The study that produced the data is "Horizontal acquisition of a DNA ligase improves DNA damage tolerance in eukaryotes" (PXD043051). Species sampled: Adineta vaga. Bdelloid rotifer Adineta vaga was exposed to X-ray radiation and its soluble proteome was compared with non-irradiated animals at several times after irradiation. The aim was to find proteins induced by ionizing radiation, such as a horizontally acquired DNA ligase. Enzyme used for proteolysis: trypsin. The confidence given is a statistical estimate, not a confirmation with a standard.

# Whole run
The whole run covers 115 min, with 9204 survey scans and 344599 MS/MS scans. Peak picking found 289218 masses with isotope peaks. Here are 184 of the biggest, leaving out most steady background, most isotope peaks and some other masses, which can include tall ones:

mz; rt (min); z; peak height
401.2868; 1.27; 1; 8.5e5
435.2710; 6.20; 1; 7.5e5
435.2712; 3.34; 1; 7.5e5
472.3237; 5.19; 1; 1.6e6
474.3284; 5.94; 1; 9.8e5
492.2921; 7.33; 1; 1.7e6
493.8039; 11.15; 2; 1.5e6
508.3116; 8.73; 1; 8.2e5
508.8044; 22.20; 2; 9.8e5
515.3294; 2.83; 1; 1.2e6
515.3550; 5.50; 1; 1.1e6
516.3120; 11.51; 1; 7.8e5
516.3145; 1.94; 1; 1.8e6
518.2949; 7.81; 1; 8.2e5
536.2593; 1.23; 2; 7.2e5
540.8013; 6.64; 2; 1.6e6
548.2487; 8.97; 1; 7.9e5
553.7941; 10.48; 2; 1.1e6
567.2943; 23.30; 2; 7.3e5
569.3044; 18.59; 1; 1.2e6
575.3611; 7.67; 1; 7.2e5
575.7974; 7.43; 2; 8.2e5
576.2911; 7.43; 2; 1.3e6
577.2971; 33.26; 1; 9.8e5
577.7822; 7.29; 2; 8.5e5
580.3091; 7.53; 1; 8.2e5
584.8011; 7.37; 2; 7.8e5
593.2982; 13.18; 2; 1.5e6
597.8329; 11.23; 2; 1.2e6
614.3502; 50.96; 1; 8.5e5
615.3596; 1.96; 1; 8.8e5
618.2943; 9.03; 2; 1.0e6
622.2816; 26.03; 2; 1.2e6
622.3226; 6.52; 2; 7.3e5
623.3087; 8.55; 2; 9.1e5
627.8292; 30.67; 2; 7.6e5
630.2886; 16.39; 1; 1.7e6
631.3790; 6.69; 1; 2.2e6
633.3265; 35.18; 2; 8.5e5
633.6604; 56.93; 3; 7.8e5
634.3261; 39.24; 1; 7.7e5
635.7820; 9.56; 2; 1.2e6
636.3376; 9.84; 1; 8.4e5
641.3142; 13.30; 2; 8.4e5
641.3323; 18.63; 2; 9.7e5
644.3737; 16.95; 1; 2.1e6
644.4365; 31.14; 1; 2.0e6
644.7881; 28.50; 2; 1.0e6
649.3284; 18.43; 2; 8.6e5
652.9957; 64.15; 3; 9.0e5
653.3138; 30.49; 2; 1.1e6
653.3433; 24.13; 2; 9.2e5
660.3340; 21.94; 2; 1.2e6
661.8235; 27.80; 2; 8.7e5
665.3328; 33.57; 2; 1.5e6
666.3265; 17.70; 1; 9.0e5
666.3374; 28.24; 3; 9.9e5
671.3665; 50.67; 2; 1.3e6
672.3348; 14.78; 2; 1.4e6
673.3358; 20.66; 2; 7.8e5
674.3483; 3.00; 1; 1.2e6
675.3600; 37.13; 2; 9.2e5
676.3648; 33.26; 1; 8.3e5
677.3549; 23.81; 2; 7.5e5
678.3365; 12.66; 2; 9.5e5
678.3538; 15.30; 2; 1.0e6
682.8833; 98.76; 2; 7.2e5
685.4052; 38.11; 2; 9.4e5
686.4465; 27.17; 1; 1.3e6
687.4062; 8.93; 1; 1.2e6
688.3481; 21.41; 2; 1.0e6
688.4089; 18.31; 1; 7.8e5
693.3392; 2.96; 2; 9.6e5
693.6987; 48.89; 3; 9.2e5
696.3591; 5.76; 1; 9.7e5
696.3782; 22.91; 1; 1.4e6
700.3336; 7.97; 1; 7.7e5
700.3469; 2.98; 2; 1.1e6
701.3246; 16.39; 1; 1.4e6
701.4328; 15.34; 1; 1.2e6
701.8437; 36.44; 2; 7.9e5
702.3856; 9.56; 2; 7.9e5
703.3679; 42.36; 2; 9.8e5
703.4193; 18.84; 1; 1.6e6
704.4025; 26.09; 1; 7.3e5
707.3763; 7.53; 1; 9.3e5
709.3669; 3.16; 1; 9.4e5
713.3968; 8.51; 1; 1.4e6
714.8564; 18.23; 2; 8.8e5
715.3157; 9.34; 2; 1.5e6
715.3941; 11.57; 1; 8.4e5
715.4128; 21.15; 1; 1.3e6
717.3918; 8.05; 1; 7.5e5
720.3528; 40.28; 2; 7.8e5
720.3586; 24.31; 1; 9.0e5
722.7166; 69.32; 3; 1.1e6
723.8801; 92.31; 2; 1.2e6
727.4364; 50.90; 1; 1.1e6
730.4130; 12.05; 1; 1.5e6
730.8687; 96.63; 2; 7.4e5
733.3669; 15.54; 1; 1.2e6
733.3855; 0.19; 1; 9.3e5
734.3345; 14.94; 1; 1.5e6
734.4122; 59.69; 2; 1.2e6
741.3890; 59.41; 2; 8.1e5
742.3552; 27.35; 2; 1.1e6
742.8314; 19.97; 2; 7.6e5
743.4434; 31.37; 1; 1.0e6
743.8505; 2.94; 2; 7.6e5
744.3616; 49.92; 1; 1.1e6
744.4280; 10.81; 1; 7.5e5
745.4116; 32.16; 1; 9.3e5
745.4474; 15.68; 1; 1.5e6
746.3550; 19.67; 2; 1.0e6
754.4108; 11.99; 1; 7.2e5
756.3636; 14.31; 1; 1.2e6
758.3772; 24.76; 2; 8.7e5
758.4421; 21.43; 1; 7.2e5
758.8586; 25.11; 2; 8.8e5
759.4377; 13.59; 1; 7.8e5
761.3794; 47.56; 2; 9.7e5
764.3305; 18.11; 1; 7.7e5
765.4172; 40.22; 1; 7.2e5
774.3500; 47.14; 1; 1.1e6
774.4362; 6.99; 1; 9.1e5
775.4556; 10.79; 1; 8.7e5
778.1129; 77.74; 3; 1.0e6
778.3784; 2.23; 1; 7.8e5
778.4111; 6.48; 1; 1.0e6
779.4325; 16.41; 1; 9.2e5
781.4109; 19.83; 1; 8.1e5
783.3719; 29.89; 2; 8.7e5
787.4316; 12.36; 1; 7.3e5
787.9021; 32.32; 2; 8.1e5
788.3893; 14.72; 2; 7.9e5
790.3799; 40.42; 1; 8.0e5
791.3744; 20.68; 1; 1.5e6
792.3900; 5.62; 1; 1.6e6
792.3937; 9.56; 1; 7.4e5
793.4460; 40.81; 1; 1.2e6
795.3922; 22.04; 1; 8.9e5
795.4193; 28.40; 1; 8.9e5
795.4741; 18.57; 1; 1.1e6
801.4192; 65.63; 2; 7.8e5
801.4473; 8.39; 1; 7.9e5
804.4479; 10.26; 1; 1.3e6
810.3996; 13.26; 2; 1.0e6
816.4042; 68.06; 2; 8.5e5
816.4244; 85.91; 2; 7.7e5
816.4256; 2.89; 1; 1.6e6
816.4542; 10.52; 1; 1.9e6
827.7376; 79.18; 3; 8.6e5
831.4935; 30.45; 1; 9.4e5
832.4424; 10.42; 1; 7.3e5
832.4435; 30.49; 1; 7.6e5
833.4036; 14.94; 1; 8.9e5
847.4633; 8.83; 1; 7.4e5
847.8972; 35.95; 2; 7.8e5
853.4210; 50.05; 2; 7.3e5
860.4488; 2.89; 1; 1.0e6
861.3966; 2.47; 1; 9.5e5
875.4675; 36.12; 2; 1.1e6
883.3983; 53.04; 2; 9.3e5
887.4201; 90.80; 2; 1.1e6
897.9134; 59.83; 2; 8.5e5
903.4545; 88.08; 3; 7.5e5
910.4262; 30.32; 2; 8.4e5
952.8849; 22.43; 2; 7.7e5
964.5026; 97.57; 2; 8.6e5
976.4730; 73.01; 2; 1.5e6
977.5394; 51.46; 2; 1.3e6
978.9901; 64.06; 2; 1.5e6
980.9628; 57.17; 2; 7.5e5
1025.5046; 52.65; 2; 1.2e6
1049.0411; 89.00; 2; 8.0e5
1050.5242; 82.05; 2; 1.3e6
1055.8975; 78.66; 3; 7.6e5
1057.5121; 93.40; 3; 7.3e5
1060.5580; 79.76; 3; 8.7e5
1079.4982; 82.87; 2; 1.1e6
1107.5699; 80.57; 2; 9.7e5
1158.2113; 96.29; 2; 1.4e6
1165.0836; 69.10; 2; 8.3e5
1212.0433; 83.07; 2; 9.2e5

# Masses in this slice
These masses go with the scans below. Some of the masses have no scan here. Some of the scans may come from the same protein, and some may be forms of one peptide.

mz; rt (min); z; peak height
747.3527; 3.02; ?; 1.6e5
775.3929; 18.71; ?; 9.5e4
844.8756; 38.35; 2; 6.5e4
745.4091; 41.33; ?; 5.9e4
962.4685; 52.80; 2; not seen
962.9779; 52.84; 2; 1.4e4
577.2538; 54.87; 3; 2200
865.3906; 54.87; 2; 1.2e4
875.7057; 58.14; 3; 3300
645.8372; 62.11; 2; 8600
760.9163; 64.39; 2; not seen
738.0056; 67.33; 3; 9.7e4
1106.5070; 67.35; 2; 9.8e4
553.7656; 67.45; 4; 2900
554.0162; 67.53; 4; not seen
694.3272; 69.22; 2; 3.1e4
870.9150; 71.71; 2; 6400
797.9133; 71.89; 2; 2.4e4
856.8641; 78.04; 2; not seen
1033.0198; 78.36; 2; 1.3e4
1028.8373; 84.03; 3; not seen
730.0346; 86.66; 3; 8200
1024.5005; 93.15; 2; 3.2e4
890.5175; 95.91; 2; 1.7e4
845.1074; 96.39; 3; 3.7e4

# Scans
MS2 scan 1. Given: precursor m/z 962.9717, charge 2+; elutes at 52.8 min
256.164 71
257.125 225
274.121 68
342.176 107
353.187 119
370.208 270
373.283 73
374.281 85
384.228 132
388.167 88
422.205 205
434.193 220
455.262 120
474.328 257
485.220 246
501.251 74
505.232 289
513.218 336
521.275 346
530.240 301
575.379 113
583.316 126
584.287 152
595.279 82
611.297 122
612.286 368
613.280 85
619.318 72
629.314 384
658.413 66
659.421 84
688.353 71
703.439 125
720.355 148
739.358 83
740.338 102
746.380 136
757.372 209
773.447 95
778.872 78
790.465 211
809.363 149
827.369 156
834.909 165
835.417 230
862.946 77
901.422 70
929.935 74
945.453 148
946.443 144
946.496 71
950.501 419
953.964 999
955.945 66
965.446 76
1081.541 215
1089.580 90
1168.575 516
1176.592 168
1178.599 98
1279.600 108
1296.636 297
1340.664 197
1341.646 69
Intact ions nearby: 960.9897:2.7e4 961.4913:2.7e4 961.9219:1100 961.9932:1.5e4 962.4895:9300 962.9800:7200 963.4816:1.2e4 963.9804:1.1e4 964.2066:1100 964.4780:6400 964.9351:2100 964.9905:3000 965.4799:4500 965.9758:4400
Ion assignments: 373.283: y(3); 474.328: y(4); 575.379: y(5); 703.439: y(6); 790.465: y(7); 950.501: y(8); 1081.541: y(9); 1168.575: y(10); 1296.636: y(11); 834.909: y(14)^2; 257.125: b(2); 370.208: b(3); 530.240: b(4); 629.314: b(5); 757.372: b(6); 773.447: y(7)-17; 1279.600: y(11)-17; 353.187: b(3)-17; 513.218: b(4)-17; 611.297: b(5)-18; 612.286: b(5)-17; 739.358: b(6)-18; 740.338: b(6)-17; 827.369: b(7)-17; 953.964: precursor-18^2; 274.121: internal LC[Carbamidomethyl]; 388.167: internal C[Carbamidomethyl]VQ; 501.251: internal QLC[Carbamidomethyl]V; 835.417: y(14)^2+i
Top candidate: QQLC[Carbamidomethyl]VQSMC[Carbamidomethyl]SQTTLLK, 0.99

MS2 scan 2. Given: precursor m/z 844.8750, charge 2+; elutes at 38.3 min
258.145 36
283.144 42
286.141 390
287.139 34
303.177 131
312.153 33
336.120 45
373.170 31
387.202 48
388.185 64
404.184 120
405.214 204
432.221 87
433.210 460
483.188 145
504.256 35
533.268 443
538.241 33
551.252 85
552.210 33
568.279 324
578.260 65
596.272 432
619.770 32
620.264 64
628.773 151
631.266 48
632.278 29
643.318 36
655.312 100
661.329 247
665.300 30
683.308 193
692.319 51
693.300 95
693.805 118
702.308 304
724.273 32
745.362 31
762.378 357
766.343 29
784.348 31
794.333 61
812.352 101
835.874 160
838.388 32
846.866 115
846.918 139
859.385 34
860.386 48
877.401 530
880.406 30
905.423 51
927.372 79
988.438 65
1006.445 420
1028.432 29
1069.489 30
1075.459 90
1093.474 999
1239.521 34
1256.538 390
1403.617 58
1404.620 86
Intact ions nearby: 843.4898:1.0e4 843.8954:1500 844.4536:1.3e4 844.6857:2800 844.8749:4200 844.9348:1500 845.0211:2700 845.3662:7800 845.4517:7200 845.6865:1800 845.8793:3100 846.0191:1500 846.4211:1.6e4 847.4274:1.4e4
Ion assignments: 303.177: y(2); 432.221: y(3); 533.268: y(4); 661.329: y(5); 762.378: y(6); 877.401: y(7); 1006.445: y(8); 1256.538: y(10); 628.773: y(10)^2; 1403.617: y(11); 702.308: y(11)^2; 286.141: b(3); 433.210: b(4); 683.308: b(6); 812.352: b(7); 927.372: b(8); 1028.432: b(9); 693.805: b(12)^2; 643.318: y(5)-18; 745.362: y(6)-17; 859.385: y(7)-18; 860.386: y(7)-17; 988.438: y(8)-18; 619.770: y(10)-18^2; 693.300: y(11)-18^2; 665.300: b(6)-18; 794.333: b(7)-18; 1239.521: b(11)-18; 620.264: b(11)-18^2; 258.145: a(3); 405.214: a(4); 835.874: precursor-18^2; 1404.620: y(11)+i
Top candidate: GDIFPH[Oxidation]EDTQTEQR, 0.45; GDIFH[Oxidation]PEDTQTEQR, 0.15; GDIFHP[Oxidation]EDTQTEQR, 0.15

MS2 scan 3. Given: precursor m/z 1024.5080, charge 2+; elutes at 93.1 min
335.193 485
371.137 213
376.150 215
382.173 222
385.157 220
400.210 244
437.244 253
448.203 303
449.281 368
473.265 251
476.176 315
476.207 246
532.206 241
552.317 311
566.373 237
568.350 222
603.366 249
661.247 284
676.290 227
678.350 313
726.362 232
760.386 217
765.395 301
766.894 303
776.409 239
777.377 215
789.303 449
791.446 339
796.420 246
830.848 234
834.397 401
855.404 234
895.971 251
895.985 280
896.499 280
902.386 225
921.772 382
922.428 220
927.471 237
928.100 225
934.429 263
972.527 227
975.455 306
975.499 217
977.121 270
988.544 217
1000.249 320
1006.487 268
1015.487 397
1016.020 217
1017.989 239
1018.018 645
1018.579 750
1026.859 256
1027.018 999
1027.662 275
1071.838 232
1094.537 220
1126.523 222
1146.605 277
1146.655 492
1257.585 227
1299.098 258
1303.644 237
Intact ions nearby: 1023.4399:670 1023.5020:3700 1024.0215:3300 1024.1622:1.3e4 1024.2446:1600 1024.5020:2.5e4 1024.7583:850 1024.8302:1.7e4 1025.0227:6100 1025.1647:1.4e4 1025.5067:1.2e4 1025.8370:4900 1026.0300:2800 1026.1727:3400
Ion assignments: 335.193: y(3); 791.446: y(7); 1018.579: y(9); 1146.655: y(10); 532.206: b(4); 661.247: b(5); 789.303: b(6); 902.386: b(7); 1257.585: b(10); 895.971: y(15)-17^2; 376.150: a(3)
Top candidate: [Gln->pyro-Glu]-QEYQEQIQNLTEILSTK, 0.90

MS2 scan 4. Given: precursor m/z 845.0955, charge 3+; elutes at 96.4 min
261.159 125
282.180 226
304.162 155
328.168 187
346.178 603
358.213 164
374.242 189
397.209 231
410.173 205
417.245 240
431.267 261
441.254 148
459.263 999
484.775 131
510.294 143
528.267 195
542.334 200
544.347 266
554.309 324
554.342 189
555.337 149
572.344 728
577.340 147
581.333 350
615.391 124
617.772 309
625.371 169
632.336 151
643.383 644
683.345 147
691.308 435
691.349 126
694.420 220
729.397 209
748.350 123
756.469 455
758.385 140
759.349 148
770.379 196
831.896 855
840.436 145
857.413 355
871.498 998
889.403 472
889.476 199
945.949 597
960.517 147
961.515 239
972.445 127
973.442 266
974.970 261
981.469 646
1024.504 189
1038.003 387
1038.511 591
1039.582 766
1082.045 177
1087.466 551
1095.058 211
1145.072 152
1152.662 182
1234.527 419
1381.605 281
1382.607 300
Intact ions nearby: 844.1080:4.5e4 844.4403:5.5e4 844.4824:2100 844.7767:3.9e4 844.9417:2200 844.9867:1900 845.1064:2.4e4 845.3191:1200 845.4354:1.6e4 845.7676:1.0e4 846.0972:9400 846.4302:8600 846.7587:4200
Ion assignments: 304.162: y(2); 417.245: y(3); 554.309: y(4); 683.345: y(5); 770.379: y(6); 857.413: y(7); 972.445: y(8); 1087.466: y(9); 1234.527: y(10); 617.772: y(10)^2; 1381.605: y(11); 691.308: y(11)^2; 831.896: y(14)^2; 889.403: y(15)^2; 945.949: y(16)^2; 981.469: y(17)^2; 1038.003: y(18)^2; 346.178: b(3); 459.263: b(4); 572.344: b(5); 643.383: b(6); 756.469: b(7); 871.498: b(8); 1039.582: b(10); 1152.662: b(11); 328.168: b(3)-18; 441.254: b(4)-18; 554.342: b(5)-18; 625.371: b(6)-18; 431.267: a(4); 544.347: a(5); 615.391: a(6); 261.159: internal FL; 282.180: internal PAI; 358.213: internal PFL; 374.242: internal FLI; 397.209: internal AIDP; 410.173: internal FFD; 542.334: internal PFLIA; 691.349: internal PAIFFD; 1038.511: y(18)^2+i; 1382.607: y(11)+i
Top candidate: TPFLIAIDPAIFFDDSSEHIER, 0.98

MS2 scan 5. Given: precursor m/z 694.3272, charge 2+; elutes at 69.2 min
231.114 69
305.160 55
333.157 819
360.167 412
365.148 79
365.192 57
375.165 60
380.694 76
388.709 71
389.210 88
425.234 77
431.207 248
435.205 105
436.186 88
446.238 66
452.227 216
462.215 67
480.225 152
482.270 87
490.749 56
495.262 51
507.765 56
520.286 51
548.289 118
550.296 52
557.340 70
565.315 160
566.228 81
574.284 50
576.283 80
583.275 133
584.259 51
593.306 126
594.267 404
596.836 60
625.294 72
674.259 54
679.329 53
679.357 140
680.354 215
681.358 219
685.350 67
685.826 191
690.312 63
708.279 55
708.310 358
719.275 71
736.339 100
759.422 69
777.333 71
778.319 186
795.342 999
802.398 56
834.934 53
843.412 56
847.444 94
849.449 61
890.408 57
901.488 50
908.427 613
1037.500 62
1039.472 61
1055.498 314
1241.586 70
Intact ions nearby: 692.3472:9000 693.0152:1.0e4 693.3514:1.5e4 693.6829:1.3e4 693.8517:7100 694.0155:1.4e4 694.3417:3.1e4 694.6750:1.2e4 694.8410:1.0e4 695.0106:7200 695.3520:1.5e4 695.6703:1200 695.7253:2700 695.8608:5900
Ion assignments: 360.167: y(3); 431.207: y(4); 594.267: y(5); 708.310: y(6); 795.342: y(7); 908.427: y(8); 1055.498: y(9); 333.157: b(3); 480.225: b(4); 593.306: b(5); 777.333: y(7)-18; 778.319: y(7)-17; 890.408: y(8)-18; 583.275: y(10)-18^2; 462.215: b(4)-18; 576.283: b(5)-17; 305.160: a(3); 452.227: a(4); 565.315: a(5); 365.148: internal SNY; 436.186: internal SNYA; 446.238: internal GQFL
Top candidate: FGQFLSNYAFGH, 0.99

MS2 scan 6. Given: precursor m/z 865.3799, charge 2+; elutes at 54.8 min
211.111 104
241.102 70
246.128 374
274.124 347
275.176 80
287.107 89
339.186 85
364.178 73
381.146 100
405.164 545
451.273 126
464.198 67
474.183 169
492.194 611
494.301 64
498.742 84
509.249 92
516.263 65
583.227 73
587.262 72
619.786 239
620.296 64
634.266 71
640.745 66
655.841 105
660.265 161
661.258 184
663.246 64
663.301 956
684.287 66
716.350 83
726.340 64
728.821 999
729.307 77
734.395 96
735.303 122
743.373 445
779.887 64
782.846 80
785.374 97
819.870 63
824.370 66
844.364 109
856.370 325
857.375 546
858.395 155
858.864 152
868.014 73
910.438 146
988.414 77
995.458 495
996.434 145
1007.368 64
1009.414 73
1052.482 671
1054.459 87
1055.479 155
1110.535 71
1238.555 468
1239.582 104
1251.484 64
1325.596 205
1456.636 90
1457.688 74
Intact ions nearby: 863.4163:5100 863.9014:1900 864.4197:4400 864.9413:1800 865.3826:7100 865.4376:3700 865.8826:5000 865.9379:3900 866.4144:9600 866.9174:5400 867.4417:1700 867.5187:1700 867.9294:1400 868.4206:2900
Ion assignments: 451.273: y(3); 743.373: y(5); 858.395: y(6); 995.458: y(7); 1052.482: y(8); 1238.555: y(9); 619.786: y(9)^2; 1325.596: y(10); 663.301: y(10)^2; 1456.636: y(11); 728.821: y(11)^2; 785.374: y(12)^2; 274.124: b(2); 405.164: b(3); 492.194: b(4); 735.303: b(6); 726.340: y(5)-17; 474.183: b(4)-18; 660.265: b(5)-18; 246.128: a(2); 464.198: a(4); 856.370: precursor-18^2
Top candidate: C[Carbamidomethyl]LMSWGHDEYLYR, 0.99

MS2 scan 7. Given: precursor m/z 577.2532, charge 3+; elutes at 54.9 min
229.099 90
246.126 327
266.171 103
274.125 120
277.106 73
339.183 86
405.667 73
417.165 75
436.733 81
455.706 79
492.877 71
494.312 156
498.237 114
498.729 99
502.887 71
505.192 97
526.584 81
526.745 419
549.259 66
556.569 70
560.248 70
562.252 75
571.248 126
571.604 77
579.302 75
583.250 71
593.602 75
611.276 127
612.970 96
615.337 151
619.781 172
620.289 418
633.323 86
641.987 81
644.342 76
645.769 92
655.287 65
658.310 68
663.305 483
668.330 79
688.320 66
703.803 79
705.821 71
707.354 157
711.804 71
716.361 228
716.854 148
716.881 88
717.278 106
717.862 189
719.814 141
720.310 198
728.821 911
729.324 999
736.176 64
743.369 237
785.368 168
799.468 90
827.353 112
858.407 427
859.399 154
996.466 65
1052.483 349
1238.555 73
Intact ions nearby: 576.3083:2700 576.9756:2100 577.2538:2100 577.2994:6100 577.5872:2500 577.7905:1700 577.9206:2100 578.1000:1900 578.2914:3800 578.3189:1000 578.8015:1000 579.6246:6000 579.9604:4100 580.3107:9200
The same neutral mass as scan 6, in a different charge state and at about the same time. Shared peaks include scan 6's y(5), y(6), y(8), y(9), y(9)^2, y(10)^2, y(11)^2 and y(12)^2.
Ion assignments: 743.369: y(5); 858.407: y(6); 498.237: y(7)^2; 1052.483: y(8); 526.745: y(8)^2; 1238.555: y(9); 619.781: y(9)^2; 663.305: y(10)^2; 728.821: y(11)^2; 785.368: y(12)^2; 274.125: b(2); 611.276: y(9)-17^2; 719.814: y(11)-18^2; 720.310: y(11)-17^2; 717.278: b(6)-18; 246.126: a(2); 571.248: precursor-18^3; 729.324: y(11)^2+i
Top candidate: C[Carbamidomethyl]LMSWGHDEYLYR, 0.99

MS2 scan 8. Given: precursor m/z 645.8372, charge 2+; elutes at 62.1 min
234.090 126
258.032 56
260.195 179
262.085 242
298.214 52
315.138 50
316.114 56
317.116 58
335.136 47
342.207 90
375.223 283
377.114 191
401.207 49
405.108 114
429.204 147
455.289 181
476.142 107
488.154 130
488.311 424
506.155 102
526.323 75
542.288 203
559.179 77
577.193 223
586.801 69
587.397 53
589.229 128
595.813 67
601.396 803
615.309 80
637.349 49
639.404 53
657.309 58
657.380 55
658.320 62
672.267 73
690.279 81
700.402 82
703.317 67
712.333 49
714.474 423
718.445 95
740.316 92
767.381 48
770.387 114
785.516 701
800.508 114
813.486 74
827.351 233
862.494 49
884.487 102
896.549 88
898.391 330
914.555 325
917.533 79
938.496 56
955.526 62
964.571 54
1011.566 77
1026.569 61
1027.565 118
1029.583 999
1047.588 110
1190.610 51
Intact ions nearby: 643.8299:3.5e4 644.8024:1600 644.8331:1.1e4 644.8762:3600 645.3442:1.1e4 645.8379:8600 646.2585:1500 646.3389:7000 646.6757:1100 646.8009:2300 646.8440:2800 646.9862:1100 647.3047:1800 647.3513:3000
Ion assignments: 260.195: y(2); 375.223: y(3); 488.311: y(4); 601.396: y(5); 714.474: y(6); 785.516: y(7); 914.555: y(8); 1029.583: y(9); 262.085: b(2); 377.114: b(3); 506.155: b(4); 577.193: b(5); 690.279: b(6); 896.549: y(8)-18; 1011.566: y(9)-18; 586.801: y(10)-17^2; 488.154: b(4)-18; 559.179: b(5)-18; 672.267: b(6)-18; 234.090: a(2); 298.214: internal AIL; 316.114: internal DEA; 405.108: internal C[Carbamidomethyl]DE; 455.289: internal ILLD; 476.142: internal C[Carbamidomethyl]DEA
Top candidate: TC[Carbamidomethyl]DEAILLDLK, 0.99

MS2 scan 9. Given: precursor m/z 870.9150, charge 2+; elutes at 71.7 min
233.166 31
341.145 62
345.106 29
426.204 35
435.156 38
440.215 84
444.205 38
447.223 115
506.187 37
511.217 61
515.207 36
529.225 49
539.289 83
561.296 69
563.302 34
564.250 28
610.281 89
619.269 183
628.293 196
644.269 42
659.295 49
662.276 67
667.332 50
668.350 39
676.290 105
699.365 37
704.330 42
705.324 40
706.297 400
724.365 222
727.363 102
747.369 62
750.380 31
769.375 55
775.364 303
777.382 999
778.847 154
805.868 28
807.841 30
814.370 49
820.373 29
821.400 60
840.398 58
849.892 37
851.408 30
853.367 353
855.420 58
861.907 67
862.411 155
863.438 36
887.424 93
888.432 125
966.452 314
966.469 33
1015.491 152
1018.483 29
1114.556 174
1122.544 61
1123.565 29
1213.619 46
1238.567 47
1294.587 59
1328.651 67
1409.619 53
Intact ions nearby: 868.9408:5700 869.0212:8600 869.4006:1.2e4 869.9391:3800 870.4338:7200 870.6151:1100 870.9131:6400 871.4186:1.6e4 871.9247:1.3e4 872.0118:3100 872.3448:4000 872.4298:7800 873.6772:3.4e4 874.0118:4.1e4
Ion assignments: 706.297: y(6); 853.367: y(7); 966.452: y(8); 1294.587: y(12); 1409.619: y(13); 705.324: y(13)^2; 778.847: y(14)^2; 814.370: y(15)^2; 447.223: b(4); 619.269: b(6); 676.290: b(7); 775.364: b(8); 888.432: b(9); 1122.544: b(11); 610.281: y(11)-18^2; 747.369: a(8); 861.907: precursor-18^2; 345.106: internal DGDG
Top candidate: IAFDGDGVLFSDEAER, 0.99

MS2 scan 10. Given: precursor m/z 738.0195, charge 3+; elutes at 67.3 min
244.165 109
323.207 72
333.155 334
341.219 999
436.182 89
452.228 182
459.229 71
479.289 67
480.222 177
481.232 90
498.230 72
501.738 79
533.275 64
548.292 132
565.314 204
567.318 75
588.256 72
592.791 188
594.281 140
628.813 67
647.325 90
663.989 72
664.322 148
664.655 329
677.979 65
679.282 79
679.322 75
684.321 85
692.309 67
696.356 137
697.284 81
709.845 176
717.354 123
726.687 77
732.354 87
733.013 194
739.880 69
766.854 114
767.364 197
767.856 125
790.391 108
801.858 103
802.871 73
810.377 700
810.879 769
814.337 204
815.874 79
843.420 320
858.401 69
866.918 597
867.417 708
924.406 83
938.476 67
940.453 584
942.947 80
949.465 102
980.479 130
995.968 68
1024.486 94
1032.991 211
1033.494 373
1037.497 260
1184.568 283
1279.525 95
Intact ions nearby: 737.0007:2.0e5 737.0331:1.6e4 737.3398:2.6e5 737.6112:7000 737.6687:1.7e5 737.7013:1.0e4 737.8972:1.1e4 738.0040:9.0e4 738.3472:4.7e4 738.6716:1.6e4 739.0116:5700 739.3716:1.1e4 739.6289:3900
Compared with scan 5, the neutral mass is about 824.40 Da heavier. Recurring here: that scan's b(3) and b(4). Moved by the same mass: scan 5's y(3) to 1184.568 (y(10) here).
Ion assignments: 244.165: y(2); 341.219: y(3); 565.314: y(5); 696.356: y(6); 843.420: y(7); 980.479: y(8); 1037.497: y(9); 1184.568: y(10); 592.791: y(10)^2; 709.845: y(12)^2; 766.854: y(13)^2; 810.377: y(14)^2; 866.918: y(15)^2; 940.453: y(16)^2; 1032.991: y(18)^2; 333.155: b(3); 480.222: b(4); 323.207: y(3)-18; 548.292: y(5)-17; 679.322: y(6)-17; 801.858: y(14)-17^2; 858.401: y(15)-17^2; 995.968: y(17)-17^2; 815.874: b(14)-17^2; 1024.486: b(18)-18^2; 452.228: a(4); 732.354: precursor-17^3; 436.182: internal SNYA; 810.879: y(14)^2+i; 867.417: y(15)^2+i; 1033.494: y(18)^2+i
Top candidate: FGQFLSNYAFGHFMSHPPK, 0.99

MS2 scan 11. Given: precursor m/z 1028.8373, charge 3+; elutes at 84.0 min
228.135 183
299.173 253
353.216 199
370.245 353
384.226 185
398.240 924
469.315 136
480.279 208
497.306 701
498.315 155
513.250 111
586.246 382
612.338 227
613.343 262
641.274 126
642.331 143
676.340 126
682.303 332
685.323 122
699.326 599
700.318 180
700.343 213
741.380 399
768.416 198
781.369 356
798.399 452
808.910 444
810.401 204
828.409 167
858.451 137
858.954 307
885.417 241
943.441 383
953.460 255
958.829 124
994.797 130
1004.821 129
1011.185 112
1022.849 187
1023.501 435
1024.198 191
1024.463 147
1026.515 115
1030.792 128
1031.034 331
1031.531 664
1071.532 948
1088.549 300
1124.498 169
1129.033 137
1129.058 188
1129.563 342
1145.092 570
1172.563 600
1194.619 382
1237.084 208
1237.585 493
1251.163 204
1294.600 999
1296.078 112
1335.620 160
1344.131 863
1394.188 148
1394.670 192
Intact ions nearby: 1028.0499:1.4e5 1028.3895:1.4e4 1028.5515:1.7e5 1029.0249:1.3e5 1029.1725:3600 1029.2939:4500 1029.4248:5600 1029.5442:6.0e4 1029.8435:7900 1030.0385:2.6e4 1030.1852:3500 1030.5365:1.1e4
Ion assignments: 1129.563: y(10); 808.910: y(14)^2; 858.451: y(15)^2; 1071.532: y(19)^2; 1129.058: y(20)^2; 1172.563: y(21)^2; 1237.084: y(22)^2; 1294.600: y(23)^2; 1344.131: y(24)^2; 228.135: b(2); 299.173: b(3); 398.240: b(4); 497.306: b(5); 612.338: b(6); 741.380: b(7); 828.409: b(8); 943.441: b(9); 1335.620: y(24)-17^2; 480.279: b(5)-17; 810.401: b(8)-18; 370.245: a(4); 469.315: a(5); 1022.849: precursor-18^3; 384.226: internal NAVV; 1237.585: y(22)^2+i
Top candidate: LNAVVDESDPDVDVPNIYHAFQTAEGIR, 0.65; LNAVVDESDPDVDVPNIYHAFQTAEGLR, 0.25
These differ only by I and L, which have the same mass.

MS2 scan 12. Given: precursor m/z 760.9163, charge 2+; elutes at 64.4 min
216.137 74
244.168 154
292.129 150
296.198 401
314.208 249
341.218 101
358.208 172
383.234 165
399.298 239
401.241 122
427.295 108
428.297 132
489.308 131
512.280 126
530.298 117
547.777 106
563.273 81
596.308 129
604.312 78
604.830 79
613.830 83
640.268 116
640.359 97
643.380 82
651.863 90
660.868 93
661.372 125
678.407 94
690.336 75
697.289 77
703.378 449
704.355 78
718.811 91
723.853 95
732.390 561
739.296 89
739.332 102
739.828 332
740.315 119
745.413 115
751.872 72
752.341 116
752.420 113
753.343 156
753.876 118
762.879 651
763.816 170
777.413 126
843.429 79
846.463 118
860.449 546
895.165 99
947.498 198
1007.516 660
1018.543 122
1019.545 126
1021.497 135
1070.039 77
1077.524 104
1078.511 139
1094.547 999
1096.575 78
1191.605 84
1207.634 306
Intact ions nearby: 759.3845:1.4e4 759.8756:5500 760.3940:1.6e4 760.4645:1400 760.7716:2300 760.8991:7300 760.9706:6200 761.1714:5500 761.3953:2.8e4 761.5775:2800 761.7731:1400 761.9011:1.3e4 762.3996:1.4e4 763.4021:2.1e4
Ion assignments: 489.308: y(4); 732.390: y(6); 860.449: y(7); 1007.516: y(8); 1094.547: y(9); 547.777: y(9)^2; 1207.634: y(10); 660.868: y(11)^2; 314.208: b(3); 427.295: b(4); 843.429: y(7)-17; 1077.524: y(9)-17; 651.863: y(11)-18^2; 296.198: b(3)-18; 643.380: b(6)-18; 399.298: a(4); 401.241: internal SLLS; 661.372: y(11)^2+i
Top candidate: LSLLSFQNEQTIK, 0.50; LSLISFQNEQTIK, 0.50
These differ only by I and L, which have the same mass.

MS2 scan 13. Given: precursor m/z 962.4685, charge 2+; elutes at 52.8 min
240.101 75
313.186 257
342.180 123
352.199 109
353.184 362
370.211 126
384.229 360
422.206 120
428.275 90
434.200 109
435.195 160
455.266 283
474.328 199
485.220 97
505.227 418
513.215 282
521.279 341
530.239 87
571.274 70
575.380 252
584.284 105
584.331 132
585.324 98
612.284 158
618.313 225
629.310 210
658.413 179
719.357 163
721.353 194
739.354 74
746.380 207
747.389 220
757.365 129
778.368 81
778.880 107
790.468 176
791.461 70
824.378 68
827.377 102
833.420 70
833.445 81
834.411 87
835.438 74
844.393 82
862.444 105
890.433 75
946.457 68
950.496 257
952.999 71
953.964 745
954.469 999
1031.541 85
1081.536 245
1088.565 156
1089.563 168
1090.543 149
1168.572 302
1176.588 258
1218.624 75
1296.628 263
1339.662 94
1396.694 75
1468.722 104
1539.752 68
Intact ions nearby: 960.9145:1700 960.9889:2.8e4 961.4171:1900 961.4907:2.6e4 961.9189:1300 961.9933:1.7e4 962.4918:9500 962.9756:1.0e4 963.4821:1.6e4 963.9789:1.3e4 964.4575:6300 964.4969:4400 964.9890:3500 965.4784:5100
Relative to scan 1, this peptide measures about 1.01 Da lighter. Shared peaks include scan 1's y(4), y(5), y(7) and y(8).
Ion assignments: 474.328: y(4); 575.380: y(5); 790.468: y(7); 950.496: y(8); 240.101: b(2); 353.184: b(3); 513.215: b(4); 612.284: b(5); 827.377: b(7); 485.220: a(4)
Top candidate: [Gln->pyro-Glu]-QQLC[Carbamidomethyl]VQSM[Oxidation]C[Carbamidomethyl]SQTTLLK, 0.90
Looks chimeric with: AQIAAQYSGAQLTVAGEDK, charge 2, m/z 960.99; its peaks: 313.186: b(3); 384.229: b(4); 455.266: b(5); 618.313: y(6); 719.357: y(7); 833.420: b(8); 1031.541: y(10); 1088.565: y(11)

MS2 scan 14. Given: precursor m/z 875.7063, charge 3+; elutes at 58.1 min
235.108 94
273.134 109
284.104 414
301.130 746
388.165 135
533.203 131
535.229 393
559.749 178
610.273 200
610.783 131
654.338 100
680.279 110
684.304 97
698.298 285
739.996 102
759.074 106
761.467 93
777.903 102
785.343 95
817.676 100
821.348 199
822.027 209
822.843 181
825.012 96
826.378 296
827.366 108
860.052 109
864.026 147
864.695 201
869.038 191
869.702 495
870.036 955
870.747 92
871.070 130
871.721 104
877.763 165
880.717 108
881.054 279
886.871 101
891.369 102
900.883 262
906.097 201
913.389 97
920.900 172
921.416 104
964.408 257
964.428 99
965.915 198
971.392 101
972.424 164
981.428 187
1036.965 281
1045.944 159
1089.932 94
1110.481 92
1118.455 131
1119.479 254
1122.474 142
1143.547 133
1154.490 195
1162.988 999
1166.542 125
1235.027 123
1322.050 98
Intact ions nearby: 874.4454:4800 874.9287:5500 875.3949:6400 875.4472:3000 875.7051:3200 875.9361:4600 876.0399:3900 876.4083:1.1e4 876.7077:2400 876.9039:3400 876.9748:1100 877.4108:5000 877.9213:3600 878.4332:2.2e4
Ion assignments: 826.378: y(6); 822.843: y(13)^2; 964.408: y(15)^2; 1045.944: y(16)^2; 1119.479: y(17)^2; 1162.988: y(18)^2; 821.348: y(19)^3; 301.130: b(2); 388.165: b(3); 535.229: b(4); 698.298: b(5); 981.428: b(7); 559.749: b(8)^2; 610.273: b(9)^2; 1118.455: b(17)^2; 533.203: y(4)-17; 1110.481: y(17)-18^2; 1154.490: y(18)-17^2; 680.279: b(5)-18; 891.369: b(14)-18^2; 273.134: a(2); 869.702: precursor-18^3; 870.036: precursor-17^3; 235.108: internal SF
Top candidate: YHSFYPWHTGNDYMYLC[Carbamidomethyl]NEK, 0.90

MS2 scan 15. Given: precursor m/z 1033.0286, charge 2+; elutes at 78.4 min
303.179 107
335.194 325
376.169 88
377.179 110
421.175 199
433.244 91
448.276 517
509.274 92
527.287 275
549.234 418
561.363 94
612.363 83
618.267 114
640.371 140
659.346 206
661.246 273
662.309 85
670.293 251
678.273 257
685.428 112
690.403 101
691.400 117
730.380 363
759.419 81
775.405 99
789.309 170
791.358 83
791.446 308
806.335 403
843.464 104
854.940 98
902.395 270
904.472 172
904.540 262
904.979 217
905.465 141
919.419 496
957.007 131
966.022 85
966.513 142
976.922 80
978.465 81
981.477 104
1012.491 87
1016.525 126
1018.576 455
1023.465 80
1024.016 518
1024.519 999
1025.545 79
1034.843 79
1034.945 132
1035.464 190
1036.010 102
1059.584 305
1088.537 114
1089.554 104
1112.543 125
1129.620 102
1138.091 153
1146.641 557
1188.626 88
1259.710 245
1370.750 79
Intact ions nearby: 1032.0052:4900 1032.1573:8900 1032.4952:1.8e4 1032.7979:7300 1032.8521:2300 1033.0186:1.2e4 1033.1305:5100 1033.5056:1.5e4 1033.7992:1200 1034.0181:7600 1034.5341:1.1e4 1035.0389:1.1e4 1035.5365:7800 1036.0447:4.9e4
Compared with scan 3, the neutral mass is about 17.04 Da heavier. The peaks in common include scan 3's y(3), y(7), y(9) and y(10). Moved by the same mass: scan 3's b(4) to 549.234, b(5) to 678.273, b(6) to 806.335, b(7) to 919.419.
Ion assignments: 335.194: y(3); 448.276: y(4); 561.363: y(5); 690.403: y(6); 791.446: y(7); 904.540: y(8); 1018.576: y(9); 1146.641: y(10); 1259.710: y(11); 904.472: y(15)^2; 421.175: b(3); 549.234: b(4); 678.273: b(5); 806.335: b(6); 919.419: b(7); 1129.620: y(10)-17; 1370.750: y(12)-17; 661.246: b(5)-17; 789.309: b(6)-17; 902.395: b(7)-17; 1024.016: precursor-18^2; 1024.519: precursor-17^2; 904.979: y(15)^2+i
Top candidate: QEYQEQIQNLTEILSTK, 0.99

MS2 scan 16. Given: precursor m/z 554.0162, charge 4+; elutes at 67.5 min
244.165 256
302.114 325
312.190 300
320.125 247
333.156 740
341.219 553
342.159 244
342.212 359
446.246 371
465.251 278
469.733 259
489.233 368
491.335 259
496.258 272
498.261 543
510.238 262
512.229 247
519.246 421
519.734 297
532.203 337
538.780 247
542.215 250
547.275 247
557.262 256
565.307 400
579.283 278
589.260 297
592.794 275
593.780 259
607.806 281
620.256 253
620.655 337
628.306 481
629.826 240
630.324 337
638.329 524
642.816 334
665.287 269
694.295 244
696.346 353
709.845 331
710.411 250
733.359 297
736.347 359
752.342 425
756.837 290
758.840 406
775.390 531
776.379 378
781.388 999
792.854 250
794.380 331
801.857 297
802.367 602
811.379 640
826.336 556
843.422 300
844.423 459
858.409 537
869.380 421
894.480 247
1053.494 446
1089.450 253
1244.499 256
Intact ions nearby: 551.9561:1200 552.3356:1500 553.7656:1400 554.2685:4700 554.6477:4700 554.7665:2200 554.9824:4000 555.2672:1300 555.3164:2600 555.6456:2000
Ion assignments: 244.165: y(2); 341.219: y(3); 565.307: y(5); 696.346: y(6); 843.422: y(7); 519.246: y(9)^2; 592.794: y(10)^2; 628.306: y(11)^2; 709.845: y(12)^2; 333.156: b(3); 794.380: b(7); 758.840: b(13)^2; 510.238: y(9)-18^2; 801.857: y(14)-17^2; 858.409: y(15)-17^2; 776.379: b(7)-18; 844.423: y(7)+i
Top candidate: FGQFLSNYAFGHFMSHPPK at M+1, 0.95

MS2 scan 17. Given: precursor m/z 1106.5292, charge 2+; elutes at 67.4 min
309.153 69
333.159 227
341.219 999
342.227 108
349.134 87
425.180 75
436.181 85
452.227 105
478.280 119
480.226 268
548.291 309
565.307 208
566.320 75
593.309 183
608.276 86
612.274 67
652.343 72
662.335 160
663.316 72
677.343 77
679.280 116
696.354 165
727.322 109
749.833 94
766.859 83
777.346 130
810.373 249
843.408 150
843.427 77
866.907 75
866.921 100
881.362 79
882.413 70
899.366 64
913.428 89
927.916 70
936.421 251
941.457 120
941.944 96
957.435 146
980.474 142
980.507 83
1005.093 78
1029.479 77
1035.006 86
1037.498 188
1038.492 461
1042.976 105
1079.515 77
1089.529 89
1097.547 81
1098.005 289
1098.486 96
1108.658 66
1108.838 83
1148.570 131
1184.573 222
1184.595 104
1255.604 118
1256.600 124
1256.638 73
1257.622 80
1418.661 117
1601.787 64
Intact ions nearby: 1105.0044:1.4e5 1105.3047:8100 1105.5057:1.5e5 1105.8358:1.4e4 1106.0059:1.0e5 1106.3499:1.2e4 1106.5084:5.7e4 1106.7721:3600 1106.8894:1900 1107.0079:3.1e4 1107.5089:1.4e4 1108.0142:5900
The same neutral mass as scan 10, at another charge and at about the same time. The peaks in common include scan 10's y(6), y(7), y(8), y(9), y(10), y(13)^2, y(14)^2 and y(15)^2.
Ion assignments: 341.219: y(3); 478.280: y(4); 565.307: y(5); 696.354: y(6); 843.427: y(7); 980.474: y(8); 1037.498: y(9); 1184.573: y(10); 1255.604: y(11); 1418.661: y(12); 766.859: y(13)^2; 810.373: y(14)^2; 866.921: y(15)^2; 333.159: b(3); 480.226: b(4); 593.309: b(5); 957.435: b(8); 936.421: b(16)^2; 548.291: y(5)-17; 662.335: b(6)-18; 663.316: b(6)-17; 777.346: b(7)-17; 927.916: b(16)-17^2; 452.227: a(4); 1098.005: precursor-17^2; 436.181: internal SNYA; 1256.600: y(11)+i
Top candidate: FGQFLSNYAFGHFMSHPPK, 0.99

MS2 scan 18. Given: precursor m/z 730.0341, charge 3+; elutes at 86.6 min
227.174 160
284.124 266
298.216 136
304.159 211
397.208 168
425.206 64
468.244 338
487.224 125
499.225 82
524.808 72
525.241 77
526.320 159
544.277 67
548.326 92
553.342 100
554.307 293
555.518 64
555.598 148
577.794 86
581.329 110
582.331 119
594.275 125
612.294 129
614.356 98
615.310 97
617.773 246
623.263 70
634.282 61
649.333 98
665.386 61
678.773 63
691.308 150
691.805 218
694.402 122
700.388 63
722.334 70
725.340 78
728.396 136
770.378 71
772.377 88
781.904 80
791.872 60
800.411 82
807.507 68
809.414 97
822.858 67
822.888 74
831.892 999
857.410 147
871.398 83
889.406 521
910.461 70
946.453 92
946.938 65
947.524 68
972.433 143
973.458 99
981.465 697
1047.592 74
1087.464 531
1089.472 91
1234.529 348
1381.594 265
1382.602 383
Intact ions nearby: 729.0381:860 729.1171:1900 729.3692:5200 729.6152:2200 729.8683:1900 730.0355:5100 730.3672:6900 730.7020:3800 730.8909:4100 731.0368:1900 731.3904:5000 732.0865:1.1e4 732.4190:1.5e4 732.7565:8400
Against scan 4, this peptide measures about 345.18 Da lighter. Recurring here: that scan's y(9), y(10), y(10)^2, y(11), y(11)^2, y(14)^2, y(15)^2 and y(17)^2. Moved by the same mass: that scan's b(8) to 526.320 (b(5) here), b(10) to 694.402 (b(7) here).
Ion assignments: 304.159: y(2); 554.307: y(4); 770.378: y(6); 857.410: y(7); 972.433: y(8); 1087.464: y(9); 1234.529: y(10); 617.773: y(10)^2; 1381.594: y(11); 691.308: y(11)^2; 831.892: y(14)^2; 889.406: y(15)^2; 981.465: y(17)^2; 227.174: b(2); 298.216: b(3); 526.320: b(5); 694.402: b(7); 807.507: b(8); 822.888: y(14)-18^2; 284.124: internal DPA; 397.208: internal AIDP; 691.805: y(11)^2+i; 1382.602: y(11)+i
Top candidate: LIAIDPAIFFDDSSEHIER, 0.99

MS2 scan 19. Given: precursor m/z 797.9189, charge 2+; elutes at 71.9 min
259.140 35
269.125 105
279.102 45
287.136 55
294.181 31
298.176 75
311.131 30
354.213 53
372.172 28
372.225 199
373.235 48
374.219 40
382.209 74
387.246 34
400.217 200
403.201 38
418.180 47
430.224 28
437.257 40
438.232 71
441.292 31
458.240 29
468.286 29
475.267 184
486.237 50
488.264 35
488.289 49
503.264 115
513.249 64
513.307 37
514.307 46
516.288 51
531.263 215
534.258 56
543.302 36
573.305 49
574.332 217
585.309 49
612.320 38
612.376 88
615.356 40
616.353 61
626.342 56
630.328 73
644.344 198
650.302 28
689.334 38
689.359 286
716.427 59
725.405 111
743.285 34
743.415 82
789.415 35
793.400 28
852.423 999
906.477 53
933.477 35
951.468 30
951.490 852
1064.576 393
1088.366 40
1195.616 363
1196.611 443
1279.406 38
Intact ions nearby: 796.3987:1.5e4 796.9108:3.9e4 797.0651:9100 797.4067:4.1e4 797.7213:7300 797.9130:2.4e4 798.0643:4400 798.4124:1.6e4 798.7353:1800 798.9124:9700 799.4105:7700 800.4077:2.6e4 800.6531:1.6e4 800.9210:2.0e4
Ion assignments: 374.219: y(3); 475.267: y(4); 574.332: y(5); 689.359: y(6); 852.423: y(7); 951.490: y(8); 1064.576: y(9); 1195.616: y(10); 287.136: b(4); 400.217: b(5); 531.263: b(6); 644.344: b(7); 743.415: b(8); 906.477: b(9); 458.240: y(4)-17; 933.477: y(8)-18; 269.125: b(4)-18; 382.209: b(5)-18; 513.249: b(6)-18; 626.342: b(7)-18; 725.405: b(8)-18; 259.140: a(4); 372.225: a(5); 503.264: a(6); 616.353: a(7); 403.201: internal TGIM; 1196.611: y(10)+i
Top candidate: GATGIMLVYDVTQAR, 0.99

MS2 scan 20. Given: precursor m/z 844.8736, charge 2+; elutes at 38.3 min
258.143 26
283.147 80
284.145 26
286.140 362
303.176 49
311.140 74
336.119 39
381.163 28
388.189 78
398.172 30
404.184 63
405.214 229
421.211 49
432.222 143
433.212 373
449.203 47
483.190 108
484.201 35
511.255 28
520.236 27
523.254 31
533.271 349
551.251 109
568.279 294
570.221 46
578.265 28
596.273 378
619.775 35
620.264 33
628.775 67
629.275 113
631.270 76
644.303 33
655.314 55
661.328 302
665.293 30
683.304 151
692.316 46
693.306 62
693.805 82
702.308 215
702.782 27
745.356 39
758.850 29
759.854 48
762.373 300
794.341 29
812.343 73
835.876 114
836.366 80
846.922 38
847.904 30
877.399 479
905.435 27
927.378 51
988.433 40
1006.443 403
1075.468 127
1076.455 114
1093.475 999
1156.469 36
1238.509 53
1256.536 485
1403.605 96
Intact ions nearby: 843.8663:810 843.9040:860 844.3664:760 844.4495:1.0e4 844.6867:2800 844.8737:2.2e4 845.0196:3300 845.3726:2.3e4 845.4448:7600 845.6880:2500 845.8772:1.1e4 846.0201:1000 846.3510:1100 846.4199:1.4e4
Ion assignments: 303.176: y(2); 432.222: y(3); 533.271: y(4); 661.328: y(5); 762.373: y(6); 877.399: y(7); 1006.443: y(8); 1256.536: y(10); 628.775: y(10)^2; 1403.605: y(11); 702.308: y(11)^2; 758.850: y(12)^2; 286.140: b(3); 433.212: b(4); 683.304: b(6); 812.343: b(7); 927.378: b(8); 1156.469: b(10); 629.275: b(11)^2; 693.805: b(12)^2; 644.303: y(5)-17; 745.356: y(6)-17; 988.433: y(8)-18; 619.775: y(10)-18^2; 693.306: y(11)-18^2; 665.293: b(6)-18; 794.341: b(7)-18; 620.264: b(11)-18^2; 258.143: a(3); 405.214: a(4); 655.314: a(6); 835.876: precursor-18^2; 836.366: precursor-17^2
Top candidate: GDIFPH[Oxidation]EDTQTEQR, 0.50; GDIFH[Oxidation]PEDTQTEQR, 0.10; GDIFHP[Oxidation]EDTQTEQR, 0.10

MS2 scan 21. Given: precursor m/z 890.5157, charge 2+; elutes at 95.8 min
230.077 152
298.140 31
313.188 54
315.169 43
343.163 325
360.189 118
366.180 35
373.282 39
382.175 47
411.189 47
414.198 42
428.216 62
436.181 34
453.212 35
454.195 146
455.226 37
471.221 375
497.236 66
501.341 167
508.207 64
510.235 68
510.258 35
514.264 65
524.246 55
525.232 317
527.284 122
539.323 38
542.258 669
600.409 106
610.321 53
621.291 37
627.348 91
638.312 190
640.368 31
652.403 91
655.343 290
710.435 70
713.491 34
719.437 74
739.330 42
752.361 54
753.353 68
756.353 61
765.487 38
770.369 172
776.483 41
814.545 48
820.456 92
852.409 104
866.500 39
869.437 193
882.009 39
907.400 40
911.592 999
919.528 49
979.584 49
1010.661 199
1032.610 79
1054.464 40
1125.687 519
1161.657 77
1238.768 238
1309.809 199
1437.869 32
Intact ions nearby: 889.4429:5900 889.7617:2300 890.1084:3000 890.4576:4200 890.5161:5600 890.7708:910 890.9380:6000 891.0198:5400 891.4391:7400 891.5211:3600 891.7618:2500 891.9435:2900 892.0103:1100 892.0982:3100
Ion assignments: 373.282: y(3); 501.341: y(4); 600.409: y(5); 713.491: y(6); 814.545: y(7); 911.592: y(8); 1010.661: y(9); 1125.687: y(10); 1238.768: y(11); 1309.809: y(12); 1437.869: y(13); 719.437: y(13)^2; 230.077: b(2); 343.163: b(3); 471.221: b(4); 542.258: b(5); 655.343: b(6); 770.369: b(7); 869.437: b(8); 710.435: y(13)-18^2; 453.212: b(4)-18; 454.195: b(4)-17; 524.246: b(5)-18; 525.232: b(5)-17; 638.312: b(6)-17; 752.361: b(7)-18; 852.409: b(8)-17; 315.169: a(3); 514.264: a(5); 627.348: a(6); 882.009: precursor-17^2; 313.188: internal LQA; 428.216: internal QAID; 539.323: internal PTLVQ; 652.403: internal PTLVQL
Top candidate: DNLQAIDVPTLVQLLK, 0.99

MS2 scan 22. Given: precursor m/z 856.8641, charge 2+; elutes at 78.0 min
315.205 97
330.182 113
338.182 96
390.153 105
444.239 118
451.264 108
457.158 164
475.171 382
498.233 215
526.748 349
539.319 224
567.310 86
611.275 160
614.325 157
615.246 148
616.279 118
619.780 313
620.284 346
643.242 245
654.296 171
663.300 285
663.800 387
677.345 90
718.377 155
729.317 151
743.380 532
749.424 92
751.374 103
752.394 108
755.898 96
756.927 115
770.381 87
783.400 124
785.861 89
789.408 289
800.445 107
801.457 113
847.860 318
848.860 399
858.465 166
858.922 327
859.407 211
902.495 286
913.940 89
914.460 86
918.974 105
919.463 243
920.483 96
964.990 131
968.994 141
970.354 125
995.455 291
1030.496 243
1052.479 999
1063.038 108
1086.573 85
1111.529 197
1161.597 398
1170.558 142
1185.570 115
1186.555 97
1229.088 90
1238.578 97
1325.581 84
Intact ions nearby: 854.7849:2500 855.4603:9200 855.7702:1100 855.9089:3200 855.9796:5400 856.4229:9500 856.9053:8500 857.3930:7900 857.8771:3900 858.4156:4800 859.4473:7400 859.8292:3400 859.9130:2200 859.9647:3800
Against scan 7, this peptide measures about 17.02 Da lighter. The peaks in common include that scan's y(5), y(7)^2, y(8), y(8)^2, y(9), y(9)^2 and y(10)^2.
Ion assignments: 338.182: y(2); 451.264: y(3); 614.325: y(4); 743.380: y(5); 995.455: y(7); 498.233: y(7)^2; 1052.479: y(8); 526.748: y(8)^2; 1238.578: y(9); 619.780: y(9)^2; 1325.581: y(10); 663.300: y(10)^2; 475.171: b(4); 970.354: b(8); 611.275: y(9)-17^2; 654.296: y(10)-18^2; 457.158: b(4)-18; 643.242: b(5)-18; 847.860: precursor-18^2; 620.284: y(9)^2+i; 663.800: y(10)^2+i
Top candidate: C[Pyro-carbamidomethyl]LMSWGHDEYLYR, 0.70

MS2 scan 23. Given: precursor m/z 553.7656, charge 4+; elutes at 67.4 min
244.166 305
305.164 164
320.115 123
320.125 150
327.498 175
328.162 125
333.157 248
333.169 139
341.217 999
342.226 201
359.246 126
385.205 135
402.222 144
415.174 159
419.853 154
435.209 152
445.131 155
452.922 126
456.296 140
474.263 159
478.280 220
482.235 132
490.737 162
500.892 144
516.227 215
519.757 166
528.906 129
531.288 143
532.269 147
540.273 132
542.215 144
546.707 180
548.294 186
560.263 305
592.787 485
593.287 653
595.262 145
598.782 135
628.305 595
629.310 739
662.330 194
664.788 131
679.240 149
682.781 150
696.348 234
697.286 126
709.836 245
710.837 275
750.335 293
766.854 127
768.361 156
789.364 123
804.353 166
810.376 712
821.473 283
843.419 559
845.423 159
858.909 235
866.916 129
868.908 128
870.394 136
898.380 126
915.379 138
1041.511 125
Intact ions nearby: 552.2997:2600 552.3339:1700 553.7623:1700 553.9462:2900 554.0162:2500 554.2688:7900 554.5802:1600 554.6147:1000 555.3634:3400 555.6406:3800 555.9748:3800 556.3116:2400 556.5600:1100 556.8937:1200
The same neutral mass as scan 10, at another charge and at about the same time. Shared peaks include that scan's y(3), y(6), y(7), y(10)^2, y(12)^2, y(13)^2, y(14)^2 and y(15)^2.
Ion assignments: 244.166: y(2); 341.217: y(3); 478.280: y(4); 696.348: y(6); 843.419: y(7); 490.737: y(8)^2; 327.498: y(8)^3; 592.787: y(10)^2; 628.305: y(11)^2; 709.836: y(12)^2; 766.854: y(13)^2; 810.376: y(14)^2; 866.916: y(15)^2; 333.157: b(3); 482.235: y(8)-17^2; 662.330: b(6)-18; 750.335: b(13)-17^2; 305.164: a(3); 593.287: y(10)^2+i
Top candidate: FGQFLSNYAFGHFMSHPPK, 0.99

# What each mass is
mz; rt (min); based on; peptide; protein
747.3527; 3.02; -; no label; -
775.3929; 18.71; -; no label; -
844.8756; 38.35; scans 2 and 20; GDIFPH[Oxidation]EDTQTEQR (uncertain); -
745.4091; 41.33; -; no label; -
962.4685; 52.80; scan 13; [Gln->pyro-Glu]-QQLC[Carbamidomethyl]VQSM[Oxidation]C[Carbamidomethyl]SQTTLLK; Uncharacterized protein (A0A815FLW5)
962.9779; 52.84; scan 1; QQLC[Carbamidomethyl]VQSMC[Carbamidomethyl]SQTTLLK; Uncharacterized protein (A0A815FLW5)
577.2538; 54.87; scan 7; C[Carbamidomethyl]LMSWGHDEYLYR; Inositol oxygenase (A0A814BPR7)
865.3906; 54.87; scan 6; C[Carbamidomethyl]LMSWGHDEYLYR; Inositol oxygenase (A0A814BPR7)
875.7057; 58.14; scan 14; YHSFYPWHTGNDYMYLC[Carbamidomethyl]NEK; Inositol oxygenase (A0A814BPR7)
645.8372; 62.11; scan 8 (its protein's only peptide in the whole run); TC[Carbamidomethyl]DEAILLDLK; RNA helicase (A0A816CZP8) (rests on one peptide)
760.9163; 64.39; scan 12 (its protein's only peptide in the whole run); LSLLSFQNEQTIK (I or L uncertain); F-box domain-containing protein (A0A814QND8) (rests on one peptide)
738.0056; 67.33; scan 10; FGQFLSNYAFGHFMSHPPK; Uncharacterized protein (A0A814FFE8)
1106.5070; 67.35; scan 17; FGQFLSNYAFGHFMSHPPK; Uncharacterized protein (A0A814FFE8)
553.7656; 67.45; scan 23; FGQFLSNYAFGHFMSHPPK; Uncharacterized protein (A0A814FFE8)
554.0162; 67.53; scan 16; FGQFLSNYAFGHFMSHPPK at M+1; Uncharacterized protein (A0A814FFE8)
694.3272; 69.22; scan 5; FGQFLSNYAFGH; Uncharacterized protein (A0A814FFE8)
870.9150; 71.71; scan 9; IAFDGDGVLFSDEAER; General transcription and DNA repair factor IIH helicase/translocase subunit XPB (A0A814TKD9)
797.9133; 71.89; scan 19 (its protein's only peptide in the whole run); GATGIMLVYDVTQAR; Ras-related protein Rab-13 (A0A815SHZ9) (rests on one peptide)
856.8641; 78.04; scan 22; C[Pyro-carbamidomethyl]LMSWGHDEYLYR (uncertain); Inositol oxygenase (A0A814BPR7), if the peptide is right
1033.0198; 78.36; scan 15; QEYQEQIQNLTEILSTK; Uncharacterized protein (A0A815FLW5)
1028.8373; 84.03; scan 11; LNAVVDESDPDVDVPNIYHAFQTAEGIR (I or L uncertain); Inositol oxygenase (A0A814BPR7)
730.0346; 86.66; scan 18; LIAIDPAIFFDDSSEHIER; General transcription and DNA repair factor IIH helicase/translocase subunit XPB (A0A814TKD9)
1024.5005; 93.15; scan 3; [Gln->pyro-Glu]-QEYQEQIQNLTEILSTK; Uncharacterized protein (A0A815FLW5)
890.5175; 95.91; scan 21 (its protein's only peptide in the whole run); DNLQAIDVPTLVQLLK; GYF domain-containing protein (A0A813QI69) (rests on one peptide)
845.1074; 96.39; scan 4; TPFLIAIDPAIFFDDSSEHIER; General transcription and DNA repair factor IIH helicase/translocase subunit XPB (A0A814TKD9)

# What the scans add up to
- Scans 1, 3, 13 and 15: 2 peptides of Uncharacterized protein (XAT740_LOCUS30311, A0A815FLW5, Adineta ricciae). These scans cover residues 1242-1258 and 1639-1654 of its 1763 residues.
- Scans 4, 9 and 18: 3 peptides of General transcription and DNA repair factor IIH helicase/translocase subunit XPB (EDS130_LOCUS23221, A0A814TKD9, Adineta ricciae). These scans cover residues 957-972 and 1060-1081 of its 1123 residues.
- Scans 5, 10, 16, 17 and 23: 2 peptides of Uncharacterized protein (BJG266_LOCUS14871, A0A814FFE8, Adineta steineri). These scans cover residues 97-115 of its 135 residues.
- Scans 6, 7, 11 and 14: 3 peptides of Inositol oxygenase (XAT740_LOCUS9541, A0A814BPR7, Adineta ricciae). These scans cover residues 69-96, 177-189 and 209-228 of its 276 residues. Scan 22 may belong here too.